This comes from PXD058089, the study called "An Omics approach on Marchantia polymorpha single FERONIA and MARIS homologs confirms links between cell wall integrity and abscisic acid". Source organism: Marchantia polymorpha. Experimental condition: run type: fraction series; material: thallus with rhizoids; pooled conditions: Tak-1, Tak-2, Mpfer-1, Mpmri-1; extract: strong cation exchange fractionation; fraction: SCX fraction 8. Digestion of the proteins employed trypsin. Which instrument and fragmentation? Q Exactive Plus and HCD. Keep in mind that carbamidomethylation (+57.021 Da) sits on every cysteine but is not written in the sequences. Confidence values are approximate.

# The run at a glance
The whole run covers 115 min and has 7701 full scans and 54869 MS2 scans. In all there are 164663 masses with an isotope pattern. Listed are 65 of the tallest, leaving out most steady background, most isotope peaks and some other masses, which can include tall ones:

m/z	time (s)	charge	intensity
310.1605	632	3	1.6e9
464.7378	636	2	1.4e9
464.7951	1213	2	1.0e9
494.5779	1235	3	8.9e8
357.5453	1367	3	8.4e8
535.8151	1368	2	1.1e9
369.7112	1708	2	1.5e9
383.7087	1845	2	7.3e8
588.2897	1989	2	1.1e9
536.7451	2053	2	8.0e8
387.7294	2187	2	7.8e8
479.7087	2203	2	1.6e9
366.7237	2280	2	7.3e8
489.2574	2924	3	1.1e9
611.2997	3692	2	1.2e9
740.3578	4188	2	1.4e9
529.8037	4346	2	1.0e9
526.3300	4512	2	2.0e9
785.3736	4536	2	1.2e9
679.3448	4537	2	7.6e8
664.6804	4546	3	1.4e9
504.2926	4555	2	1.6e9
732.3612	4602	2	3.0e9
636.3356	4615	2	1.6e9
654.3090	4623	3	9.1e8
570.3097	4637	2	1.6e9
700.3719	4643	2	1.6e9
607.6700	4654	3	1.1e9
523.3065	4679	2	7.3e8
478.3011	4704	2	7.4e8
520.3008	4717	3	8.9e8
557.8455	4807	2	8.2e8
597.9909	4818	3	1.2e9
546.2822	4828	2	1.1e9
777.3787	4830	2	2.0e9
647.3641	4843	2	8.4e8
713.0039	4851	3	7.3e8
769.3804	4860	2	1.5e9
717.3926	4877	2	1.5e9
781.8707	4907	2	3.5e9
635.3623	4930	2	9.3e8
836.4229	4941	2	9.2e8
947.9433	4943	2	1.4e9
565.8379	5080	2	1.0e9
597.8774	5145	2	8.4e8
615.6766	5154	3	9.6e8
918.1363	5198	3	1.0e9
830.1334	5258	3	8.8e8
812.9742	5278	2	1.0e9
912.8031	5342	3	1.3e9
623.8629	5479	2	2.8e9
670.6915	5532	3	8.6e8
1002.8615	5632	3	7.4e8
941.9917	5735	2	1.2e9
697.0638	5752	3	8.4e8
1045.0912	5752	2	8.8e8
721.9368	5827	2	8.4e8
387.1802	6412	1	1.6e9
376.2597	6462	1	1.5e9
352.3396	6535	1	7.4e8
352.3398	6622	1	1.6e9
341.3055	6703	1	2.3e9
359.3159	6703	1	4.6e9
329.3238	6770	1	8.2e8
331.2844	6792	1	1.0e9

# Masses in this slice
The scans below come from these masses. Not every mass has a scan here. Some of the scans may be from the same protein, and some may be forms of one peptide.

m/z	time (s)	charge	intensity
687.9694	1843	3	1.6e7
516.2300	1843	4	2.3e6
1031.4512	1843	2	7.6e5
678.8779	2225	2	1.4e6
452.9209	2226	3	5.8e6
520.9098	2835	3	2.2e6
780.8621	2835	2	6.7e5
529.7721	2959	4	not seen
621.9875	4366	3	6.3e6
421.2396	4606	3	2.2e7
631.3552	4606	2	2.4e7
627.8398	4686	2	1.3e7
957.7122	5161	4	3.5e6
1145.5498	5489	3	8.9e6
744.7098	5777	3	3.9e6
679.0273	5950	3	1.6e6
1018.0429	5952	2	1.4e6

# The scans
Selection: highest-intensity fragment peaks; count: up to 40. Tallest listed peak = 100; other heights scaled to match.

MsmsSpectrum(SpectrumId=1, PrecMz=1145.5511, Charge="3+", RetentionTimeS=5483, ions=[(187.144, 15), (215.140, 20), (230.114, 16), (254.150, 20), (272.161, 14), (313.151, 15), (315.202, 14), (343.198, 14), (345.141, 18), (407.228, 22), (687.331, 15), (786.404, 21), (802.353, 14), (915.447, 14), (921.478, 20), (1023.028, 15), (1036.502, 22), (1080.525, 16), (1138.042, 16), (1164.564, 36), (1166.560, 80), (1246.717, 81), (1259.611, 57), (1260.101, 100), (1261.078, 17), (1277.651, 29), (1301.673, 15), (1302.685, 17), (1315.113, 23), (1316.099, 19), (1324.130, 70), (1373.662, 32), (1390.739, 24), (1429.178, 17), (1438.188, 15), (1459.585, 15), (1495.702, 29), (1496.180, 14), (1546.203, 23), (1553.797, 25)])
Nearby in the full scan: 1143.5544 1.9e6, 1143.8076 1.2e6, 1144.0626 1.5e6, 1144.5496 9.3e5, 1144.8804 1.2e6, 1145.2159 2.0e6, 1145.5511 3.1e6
Putative IDs:
* ITGATDQVEWGDDNTLYYLIQDETQRPYK as its M+2 isotope (confident, 99%)
Protein: Prolyl endopeptidase (AXG93_1175s1110, A0A176VP96)
Fragment matches: a2 at 187.144, b2 at 215.140, internal TQ at 230.114, b3-18 at 254.150, b3 at 272.161, a4 at 315.202, b4 at 343.198, internal TDQ at 345.141, y3 at 407.228, b7 at 687.331, b8 at 786.404, b9 at 915.447, y7 at 921.478, y16^2+ at 1023.028, y8 at 1036.502, y17^2+ at 1080.525, y18^2+ at 1138.042, y9 at 1164.564, y19^2+ at 1166.560, y20^2+ at 1259.611, y10 at 1277.651, y21-18^2+ at 1315.113, y21^2+ at 1324.130, y22^2+ at 1373.662, y11 at 1390.739, y23-17^2+ at 1429.178, y12 at 1553.797

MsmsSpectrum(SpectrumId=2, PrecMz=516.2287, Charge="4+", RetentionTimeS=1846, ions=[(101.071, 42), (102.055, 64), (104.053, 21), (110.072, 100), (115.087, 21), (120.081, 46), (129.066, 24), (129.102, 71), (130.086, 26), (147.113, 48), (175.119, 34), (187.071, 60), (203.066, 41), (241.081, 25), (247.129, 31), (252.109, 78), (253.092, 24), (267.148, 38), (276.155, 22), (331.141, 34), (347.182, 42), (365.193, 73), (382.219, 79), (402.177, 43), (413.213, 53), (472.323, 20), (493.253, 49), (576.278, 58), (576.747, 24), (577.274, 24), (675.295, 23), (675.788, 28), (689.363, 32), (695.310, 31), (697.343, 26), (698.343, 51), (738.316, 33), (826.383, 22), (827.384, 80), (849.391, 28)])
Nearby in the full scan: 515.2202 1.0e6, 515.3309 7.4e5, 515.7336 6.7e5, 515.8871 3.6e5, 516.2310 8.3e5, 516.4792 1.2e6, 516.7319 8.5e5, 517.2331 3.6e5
Putative IDs:
* HNLQSDQSSDTCIYHEK (confident, 99%)
Protein: Prolyl endopeptidase (AXG93_1175s1110, A0A176VP96)
Fragment matches: Q immonium at 101.071, E immonium at 102.055, H immonium at 110.072, y1-18 at 129.102, y1-17 at 130.086, y1 at 147.113, internal SD at 203.066, b4^2+ at 247.129, b2 at 252.109, y2 at 276.155, b3-18 at 347.182, b3 at 365.193, y3 at 413.213, b4 at 493.253, y4 at 576.278, y9^2+ at 576.747, y11-18^2+ at 675.295, y11-17^2+ at 675.788, y5 at 689.363, b6 at 695.310, y6 at 849.391

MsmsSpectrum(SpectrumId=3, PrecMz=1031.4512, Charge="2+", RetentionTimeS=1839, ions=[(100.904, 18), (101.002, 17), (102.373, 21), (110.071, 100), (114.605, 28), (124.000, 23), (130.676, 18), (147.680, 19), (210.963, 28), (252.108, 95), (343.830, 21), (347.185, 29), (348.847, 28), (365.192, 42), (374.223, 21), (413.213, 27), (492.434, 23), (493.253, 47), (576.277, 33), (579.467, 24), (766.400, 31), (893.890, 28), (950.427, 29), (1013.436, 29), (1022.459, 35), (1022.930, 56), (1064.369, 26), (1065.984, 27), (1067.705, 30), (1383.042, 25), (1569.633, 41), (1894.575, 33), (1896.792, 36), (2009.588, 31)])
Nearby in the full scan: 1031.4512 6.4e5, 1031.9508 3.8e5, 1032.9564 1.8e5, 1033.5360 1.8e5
Same neutral mass as scan 2, in a different charge state and at about the same time. The peaks in common include that scan's b2, b3, b4, y3 and y4.
Putative IDs:
* HNLQSDQSSDTCIYHEK (fairly confident, 90%)
Protein: Prolyl endopeptidase (AXG93_1175s1110, A0A176VP96)
Fragment matches: H immonium at 110.071, b2 at 252.108, b3-18 at 347.185, b3 at 365.192, y3 at 413.213, b4 at 493.253, y4 at 576.277, b15^2+ at 893.890, y7 at 950.427, p-18^2+ at 1022.459, p-17^2+ at 1022.930, y13 at 1569.633

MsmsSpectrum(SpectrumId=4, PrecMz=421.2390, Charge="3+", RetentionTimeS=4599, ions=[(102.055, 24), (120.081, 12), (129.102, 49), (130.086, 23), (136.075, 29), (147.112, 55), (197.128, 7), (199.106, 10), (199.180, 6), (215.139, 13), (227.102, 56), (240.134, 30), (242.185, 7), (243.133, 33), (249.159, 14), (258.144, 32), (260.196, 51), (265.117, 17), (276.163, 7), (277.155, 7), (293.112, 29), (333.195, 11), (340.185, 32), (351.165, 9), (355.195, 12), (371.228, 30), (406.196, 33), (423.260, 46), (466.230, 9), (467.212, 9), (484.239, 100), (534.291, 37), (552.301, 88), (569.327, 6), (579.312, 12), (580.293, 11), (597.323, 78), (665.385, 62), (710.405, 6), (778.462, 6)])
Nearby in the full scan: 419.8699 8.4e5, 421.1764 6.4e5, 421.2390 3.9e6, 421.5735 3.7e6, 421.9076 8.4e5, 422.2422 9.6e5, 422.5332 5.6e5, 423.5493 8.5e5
Putative IDs:
* KEPEILEYLK (confident, 99%)
Protein: Prolyl endopeptidase (AXG93_1175s1110, A0A176VP96)
Fragment matches: E immonium at 102.055, y1-18 at 129.102, y1-17 at 130.086, Y immonium at 136.075, y1 at 147.112, internal EP-28 at 199.106, internal EI-28 at 215.139, internal EP at 227.102, b2-18 at 240.134, y2-18 at 242.185, internal EI at 243.133, internal YL-28 at 249.159, b2 at 258.144, y2 at 260.196, internal EY-28 at 265.117, internal YL at 277.155, internal EY at 293.112, y5^2+ at 333.195, internal PEI at 340.185, b3 at 355.195, internal LEY at 406.196, y3 at 423.260, b4-18 at 466.230, b4-17 at 467.212, b4 at 484.239, y4-18 at 534.291, y4 at 552.301, a5 at 569.327, b5-18 at 579.312, b5-17 at 580.293, b5 at 597.323, y5 at 665.385, b6 at 710.405, y6 at 778.462

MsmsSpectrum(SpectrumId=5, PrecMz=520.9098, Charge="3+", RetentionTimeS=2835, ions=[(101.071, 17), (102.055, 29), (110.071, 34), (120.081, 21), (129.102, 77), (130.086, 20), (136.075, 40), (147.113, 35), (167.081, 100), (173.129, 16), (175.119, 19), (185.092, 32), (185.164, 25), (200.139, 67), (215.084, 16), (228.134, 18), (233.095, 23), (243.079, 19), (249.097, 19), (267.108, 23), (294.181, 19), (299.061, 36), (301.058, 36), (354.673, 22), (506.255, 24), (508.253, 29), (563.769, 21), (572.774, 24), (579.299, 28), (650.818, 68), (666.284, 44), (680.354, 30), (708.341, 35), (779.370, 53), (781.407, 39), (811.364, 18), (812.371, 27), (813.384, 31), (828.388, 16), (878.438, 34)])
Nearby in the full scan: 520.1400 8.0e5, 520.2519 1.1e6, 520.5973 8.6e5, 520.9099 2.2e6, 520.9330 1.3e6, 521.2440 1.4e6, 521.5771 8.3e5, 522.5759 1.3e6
Putative IDs:
* EMGVEHVICANSSK (confident, 99%)
Protein: Uncharacterized protein (AXG93_1626s1070, A0A176W7N7)
Fragment matches: a1 at 102.055, H immonium at 110.071, y1-18 at 129.102, y1-17 at 130.086, y1 at 147.113, a2 at 233.095, b2-18 at 243.079, y5 at 506.255, y9^2+ at 508.253, y10-18^2+ at 563.769, y10^2+ at 572.774, y12^2+ at 650.818, y6 at 666.284, y7 at 779.370, y8 at 878.438

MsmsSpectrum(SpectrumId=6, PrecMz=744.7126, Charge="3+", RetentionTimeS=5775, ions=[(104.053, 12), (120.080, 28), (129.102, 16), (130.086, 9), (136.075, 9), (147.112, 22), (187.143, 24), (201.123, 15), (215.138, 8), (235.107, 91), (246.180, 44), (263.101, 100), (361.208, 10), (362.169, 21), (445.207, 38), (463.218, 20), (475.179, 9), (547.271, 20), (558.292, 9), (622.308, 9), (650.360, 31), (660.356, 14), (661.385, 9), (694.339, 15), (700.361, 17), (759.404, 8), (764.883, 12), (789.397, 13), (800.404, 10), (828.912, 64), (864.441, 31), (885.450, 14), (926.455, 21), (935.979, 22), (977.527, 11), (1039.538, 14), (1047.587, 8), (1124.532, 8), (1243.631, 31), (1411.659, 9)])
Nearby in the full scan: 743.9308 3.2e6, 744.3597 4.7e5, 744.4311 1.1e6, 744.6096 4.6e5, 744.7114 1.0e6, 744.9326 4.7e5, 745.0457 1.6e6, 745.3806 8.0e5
Putative IDs:
* DFVTIGAEGVGFIHEIGEDVK (confident, 99%)
Protein: Uncharacterized protein (AXG93_1626s1070, A0A176W7N7)
Fragment matches: F immonium at 120.080, y1-18 at 129.102, y1-17 at 130.086, y1 at 147.112, internal TI-28 at 187.143, internal VT at 201.123, internal TI at 215.138, a2 at 235.107, y2 at 246.180, b2 at 263.101, y3 at 361.208, b3 at 362.169, b4-18 at 445.207, b4 at 463.218, y5 at 547.271, b5-18 at 558.292, y6 at 660.356, y13^2+ at 700.361, y14^2+ at 764.883, y7 at 789.397, y15^2+ at 800.404, y16^2+ at 828.912, y17^2+ at 885.450, y8 at 926.455, y18^2+ at 935.979, y9 at 1039.538, y11 at 1243.631

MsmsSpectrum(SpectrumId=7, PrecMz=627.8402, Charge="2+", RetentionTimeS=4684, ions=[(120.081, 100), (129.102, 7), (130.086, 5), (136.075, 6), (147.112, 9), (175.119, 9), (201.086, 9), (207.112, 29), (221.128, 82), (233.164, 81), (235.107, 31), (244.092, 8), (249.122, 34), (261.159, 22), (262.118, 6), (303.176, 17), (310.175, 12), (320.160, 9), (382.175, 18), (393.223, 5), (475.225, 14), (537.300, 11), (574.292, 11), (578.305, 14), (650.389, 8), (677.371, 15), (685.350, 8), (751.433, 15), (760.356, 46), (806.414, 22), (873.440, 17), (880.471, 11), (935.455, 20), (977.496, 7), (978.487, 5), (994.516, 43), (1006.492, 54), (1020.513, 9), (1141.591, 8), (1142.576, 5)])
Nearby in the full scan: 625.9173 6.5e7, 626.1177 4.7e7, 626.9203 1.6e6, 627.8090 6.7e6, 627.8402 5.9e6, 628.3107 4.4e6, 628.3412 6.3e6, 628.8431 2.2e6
Putative IDs:
* LFNETLNLYK (confident, 99%)
Protein: Uncharacterized protein (AXG93_1626s1070, A0A176W7N7)
Fragment matches: F immonium at 120.081, y1-18 at 129.102, y1-17 at 130.086, Y immonium at 136.075, y1 at 147.112, a2 at 233.164, internal NE at 244.092, b2 at 261.159, internal FN at 262.118, y2 at 310.175, y4 at 537.300, y5 at 650.389, y6 at 751.433, y7 at 880.471, y8-17 at 977.496, y8 at 994.516, y9 at 1141.591

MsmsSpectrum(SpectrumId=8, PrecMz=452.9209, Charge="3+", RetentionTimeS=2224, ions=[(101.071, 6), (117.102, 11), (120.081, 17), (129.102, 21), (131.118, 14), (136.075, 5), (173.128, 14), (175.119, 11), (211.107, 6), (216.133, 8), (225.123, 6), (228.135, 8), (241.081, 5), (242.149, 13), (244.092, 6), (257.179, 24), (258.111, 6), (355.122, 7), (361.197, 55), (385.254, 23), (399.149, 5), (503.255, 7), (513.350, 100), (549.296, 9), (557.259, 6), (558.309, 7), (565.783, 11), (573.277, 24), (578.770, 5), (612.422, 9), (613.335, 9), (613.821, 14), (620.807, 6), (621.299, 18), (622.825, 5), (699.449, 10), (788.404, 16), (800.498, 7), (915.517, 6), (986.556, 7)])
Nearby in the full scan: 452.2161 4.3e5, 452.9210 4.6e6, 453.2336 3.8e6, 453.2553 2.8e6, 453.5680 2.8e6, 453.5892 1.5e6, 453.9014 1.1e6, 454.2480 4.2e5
Putative IDs:
* IQEADTSVPLRK (confident, 99%)
Protein: Prolyl endopeptidase (AXG93_1175s1110, A0A176VP96)
Fragment matches: Q immonium at 101.071, y1-18 at 129.102, b2-17 at 225.123, b2 at 242.149, y4^2+ at 257.179, y4 at 513.350, y10-18^2+ at 549.296, b5 at 557.259, y10^2+ at 558.309, y5 at 612.422, y11-18^2+ at 613.335, y11-17^2+ at 613.821, y6 at 699.449, y7 at 800.498, y8 at 915.517, y9 at 986.556

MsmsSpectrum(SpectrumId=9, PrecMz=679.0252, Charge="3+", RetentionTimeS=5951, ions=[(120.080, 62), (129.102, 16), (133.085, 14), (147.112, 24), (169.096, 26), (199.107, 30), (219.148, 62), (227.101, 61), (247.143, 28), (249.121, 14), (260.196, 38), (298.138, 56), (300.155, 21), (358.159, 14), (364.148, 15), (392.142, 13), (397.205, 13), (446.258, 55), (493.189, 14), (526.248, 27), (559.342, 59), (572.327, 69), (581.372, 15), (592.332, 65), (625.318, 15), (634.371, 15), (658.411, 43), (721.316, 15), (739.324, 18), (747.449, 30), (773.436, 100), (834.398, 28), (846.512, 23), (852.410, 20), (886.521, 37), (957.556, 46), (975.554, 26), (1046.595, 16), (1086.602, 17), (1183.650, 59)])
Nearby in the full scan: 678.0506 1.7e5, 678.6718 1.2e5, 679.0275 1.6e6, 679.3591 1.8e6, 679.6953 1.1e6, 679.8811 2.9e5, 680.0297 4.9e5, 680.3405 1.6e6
Putative IDs:
* VFTFDELPEALDVIGEIK (confident, 99%)
Protein: Uncharacterized protein (AXG93_1626s1070, A0A176W7N7)
Fragment matches: F immonium at 120.080, y1-18 at 129.102, y1 at 147.112, internal PE-28 at 199.107, a2 at 219.148, internal PE at 227.101, b2 at 247.143, internal FT at 249.121, y2 at 260.196, internal PEA at 298.138, internal ALD at 300.155, internal DEL at 358.159, internal TFD at 364.148, internal FDE at 392.142, y4 at 446.258, internal TFDE at 493.189, internal PEALD at 526.248, y5 at 559.342, y11^2+ at 592.332, internal PEALDV at 625.318, y6 at 658.411, b6-18 at 721.316, b6 at 739.324, y7 at 773.436, b7-18 at 834.398, b7 at 852.410, y8 at 886.521, y9 at 957.556, y10 at 1086.602, y11 at 1183.650

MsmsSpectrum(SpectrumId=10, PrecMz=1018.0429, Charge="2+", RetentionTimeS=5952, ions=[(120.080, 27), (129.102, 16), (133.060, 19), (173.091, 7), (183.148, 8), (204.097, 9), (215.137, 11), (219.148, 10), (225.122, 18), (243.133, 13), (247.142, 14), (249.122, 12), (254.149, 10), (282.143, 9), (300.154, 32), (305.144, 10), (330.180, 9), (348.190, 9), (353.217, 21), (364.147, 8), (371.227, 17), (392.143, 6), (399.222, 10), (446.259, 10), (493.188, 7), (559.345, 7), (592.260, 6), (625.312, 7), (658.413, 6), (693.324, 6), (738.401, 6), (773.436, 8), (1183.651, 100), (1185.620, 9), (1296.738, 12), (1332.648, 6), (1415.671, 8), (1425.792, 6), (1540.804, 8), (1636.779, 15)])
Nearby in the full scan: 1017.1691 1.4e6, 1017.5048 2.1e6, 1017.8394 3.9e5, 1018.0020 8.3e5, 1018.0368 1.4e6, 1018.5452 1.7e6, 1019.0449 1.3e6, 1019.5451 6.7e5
Same neutral mass as scan 9, in a different charge state and at about the same time. Shared peaks include that scan's b2, y4, y5, y6, y7 and y11.
Putative IDs:
* VFTFDELPEALDVIGEIK (fairly confident, 90%)
Protein: Uncharacterized protein (AXG93_1626s1070, A0A176W7N7)
Fragment matches: F immonium at 120.080, y1-18 at 129.102, internal EL-28 at 215.137, a2 at 219.148, internal EL-18 at 225.122, internal EL at 243.133, b2 at 247.142, internal FT at 249.122, internal ALD at 300.154, b3-18 at 330.180, b3 at 348.190, internal TFD at 364.147, y3-18 at 371.227, internal FDE at 392.143, internal ALDV at 399.222, y4 at 446.259, internal TFDE at 493.188, y5 at 559.345, internal PEALDV at 625.312, y6 at 658.413, y7 at 773.436, y11 at 1183.651, y12 at 1296.738, y13 at 1425.792, y14 at 1540.804

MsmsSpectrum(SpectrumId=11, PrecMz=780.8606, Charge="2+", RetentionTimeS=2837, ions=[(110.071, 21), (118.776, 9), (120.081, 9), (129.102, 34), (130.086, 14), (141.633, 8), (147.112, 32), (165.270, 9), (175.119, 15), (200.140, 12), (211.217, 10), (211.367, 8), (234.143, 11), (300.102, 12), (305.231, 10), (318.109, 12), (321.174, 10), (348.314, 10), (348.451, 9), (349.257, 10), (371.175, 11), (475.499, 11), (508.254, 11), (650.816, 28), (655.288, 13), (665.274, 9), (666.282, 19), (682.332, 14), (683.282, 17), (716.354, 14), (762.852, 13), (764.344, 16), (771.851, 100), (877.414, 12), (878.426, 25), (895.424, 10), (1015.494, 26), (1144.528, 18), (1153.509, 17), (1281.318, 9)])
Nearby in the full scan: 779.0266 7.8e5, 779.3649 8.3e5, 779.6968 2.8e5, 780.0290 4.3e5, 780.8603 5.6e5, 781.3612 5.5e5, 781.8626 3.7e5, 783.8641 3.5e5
Same neutral mass as scan 5, at another charge and at about the same time. Recurring here: scan 5's y1, y6, y8, y9^2+ and y12^2+.
Putative IDs:
* EMGVEHVICANSSK (confident, 99%)
Protein: Uncharacterized protein (AXG93_1626s1070, A0A176W7N7)
Fragment matches: H immonium at 110.071, y1-18 at 129.102, y1-17 at 130.086, y1 at 147.112, y2 at 234.143, b3-18 at 300.102, b3 at 318.109, y3 at 321.174, y9^2+ at 508.254, y12^2+ at 650.816, b12-18^2+ at 655.288, b6-18 at 665.274, y6 at 666.282, b6 at 683.282, b7-18 at 764.344, p-18^2+ at 771.851, b8-18 at 877.414, y8 at 878.426, b8 at 895.424, y9 at 1015.494, y10 at 1144.528

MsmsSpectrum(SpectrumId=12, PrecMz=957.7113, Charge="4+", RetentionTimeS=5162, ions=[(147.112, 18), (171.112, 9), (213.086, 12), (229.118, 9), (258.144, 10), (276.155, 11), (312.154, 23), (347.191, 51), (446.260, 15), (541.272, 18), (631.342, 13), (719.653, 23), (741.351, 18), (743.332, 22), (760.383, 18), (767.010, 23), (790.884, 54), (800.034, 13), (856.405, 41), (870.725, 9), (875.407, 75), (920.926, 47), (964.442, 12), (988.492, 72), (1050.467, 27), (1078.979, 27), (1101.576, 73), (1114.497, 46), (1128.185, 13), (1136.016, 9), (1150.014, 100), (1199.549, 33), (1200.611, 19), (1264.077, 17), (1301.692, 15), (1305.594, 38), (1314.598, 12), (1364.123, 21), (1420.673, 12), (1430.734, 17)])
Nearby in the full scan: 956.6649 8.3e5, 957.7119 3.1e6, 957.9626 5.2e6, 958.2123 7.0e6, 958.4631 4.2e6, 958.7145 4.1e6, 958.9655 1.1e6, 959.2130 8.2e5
Putative IDs:
* RATPDGERPGSVEEVMESGDGAAVETVLLDENAVAEK (confident, 99%)
Protein: Prolyl endopeptidase (AXG93_1175s1110, A0A176VP96)
Fragment matches: y1 at 147.112, internal AV at 171.112, internal PD at 213.086, internal VE at 229.118, y2-18 at 258.144, y2 at 276.155, y3 at 347.191, y4 at 446.260, b5 at 541.272, y6 at 631.342, b21^3+ at 719.653, b14^2+ at 741.351, b22^3+ at 743.332, y7 at 760.383, b23^3+ at 767.010, b15^2+ at 790.884, b24^3+ at 800.034, b16^2+ at 856.405, y8 at 875.407, b17^2+ at 920.926, b18^2+ at 964.442, y9 at 988.492, b20^2+ at 1050.467, b21^2+ at 1078.979, y10 at 1101.576, b22^2+ at 1114.497, b33^3+ at 1128.185, b23^2+ at 1150.014, b24^2+ at 1199.549, b25^2+ at 1264.077, y12 at 1301.692, b26-18^2+ at 1305.594, b26^2+ at 1314.598, b27^2+ at 1364.123, b28^2+ at 1420.673, y13 at 1430.734

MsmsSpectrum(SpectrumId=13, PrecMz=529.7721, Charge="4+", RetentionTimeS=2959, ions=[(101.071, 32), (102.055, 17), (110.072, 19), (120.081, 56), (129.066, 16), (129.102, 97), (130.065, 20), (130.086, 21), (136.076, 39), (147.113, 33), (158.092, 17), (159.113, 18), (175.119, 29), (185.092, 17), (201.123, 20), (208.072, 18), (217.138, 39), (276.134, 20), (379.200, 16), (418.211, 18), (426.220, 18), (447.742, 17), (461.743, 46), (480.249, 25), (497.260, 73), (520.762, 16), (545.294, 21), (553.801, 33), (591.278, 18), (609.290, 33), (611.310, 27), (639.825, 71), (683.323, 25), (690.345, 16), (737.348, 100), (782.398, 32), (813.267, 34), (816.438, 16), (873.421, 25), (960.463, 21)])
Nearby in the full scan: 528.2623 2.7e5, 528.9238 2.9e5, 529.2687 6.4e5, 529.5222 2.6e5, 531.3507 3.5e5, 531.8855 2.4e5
Putative IDs:
* KITGEGGAHAAIDGVGAETTMK as its M+2 isotope (confident, 99%)
Protein: Uncharacterized protein (AXG93_1626s1070, A0A176W7N7)
Fragment matches: internal GA-28 at 101.071, E immonium at 102.055, H immonium at 110.072, internal GA at 129.066, y1-18 at 129.102, y1-17 at 130.086, y1 at 147.113, y3 at 379.200, b9^2+ at 426.220, b10^2+ at 461.743, y4 at 480.249, b11^2+ at 497.260, b12^2+ at 553.801, y19^3+ at 591.278, y5 at 609.290, b13^2+ at 611.310, b14^2+ at 639.825, y7 at 737.348

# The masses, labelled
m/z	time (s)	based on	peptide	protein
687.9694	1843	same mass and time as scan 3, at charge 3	HNLQSDQSSDTCIYHEK	Prolyl endopeptidase (A0A176VP96)
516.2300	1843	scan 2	HNLQSDQSSDTCIYHEK	Prolyl endopeptidase (A0A176VP96)
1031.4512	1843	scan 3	HNLQSDQSSDTCIYHEK	Prolyl endopeptidase (A0A176VP96)
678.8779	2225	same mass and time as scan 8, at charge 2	IQEADTSVPLRK	Prolyl endopeptidase (A0A176VP96)
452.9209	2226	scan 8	IQEADTSVPLRK	Prolyl endopeptidase (A0A176VP96)
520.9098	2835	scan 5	EMGVEHVICANSSK	Uncharacterized protein (A0A176W7N7)
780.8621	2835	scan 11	EMGVEHVICANSSK	Uncharacterized protein (A0A176W7N7)
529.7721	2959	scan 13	KITGEGGAHAAIDGVGAETTMK as its M+2 isotope	Uncharacterized protein (A0A176W7N7)
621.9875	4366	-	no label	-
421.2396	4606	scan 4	KEPEILEYLK	Prolyl endopeptidase (A0A176VP96)
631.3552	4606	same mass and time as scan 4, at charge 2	KEPEILEYLK	Prolyl endopeptidase (A0A176VP96)
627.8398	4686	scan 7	LFNETLNLYK	Uncharacterized protein (A0A176W7N7)
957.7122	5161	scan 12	RATPDGERPGSVEEVMESGDGAAVETVLLDENAVAEK	Prolyl endopeptidase (A0A176VP96)
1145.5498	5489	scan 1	ITGATDQVEWGDDNTLYYLIQDETQRPYK as its M+2 isotope	Prolyl endopeptidase (A0A176VP96)
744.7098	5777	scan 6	DFVTIGAEGVGFIHEIGEDVK	Uncharacterized protein (A0A176W7N7)
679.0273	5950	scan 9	VFTFDELPEALDVIGEIK	Uncharacterized protein (A0A176W7N7)
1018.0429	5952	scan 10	VFTFDELPEALDVIGEIK	Uncharacterized protein (A0A176W7N7)

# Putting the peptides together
- Scans 1, 2, 3, 4, 8 and 12: 5 peptides of Prolyl endopeptidase (AXG93_1175s1110, A0A176VP96). These scans cover residues 147-156, 184-195, 216-252, 354-382 and 386-402 of its 874 residues.
- Scans 5, 6, 7, 9, 10, 11 and 13: 5 peptides of Uncharacterized protein (AXG93_1626s1070, A0A176W7N7). These scans cover residues 90-110, 232-245, 254-275, 340-349 and 361-378 of its 393 residues.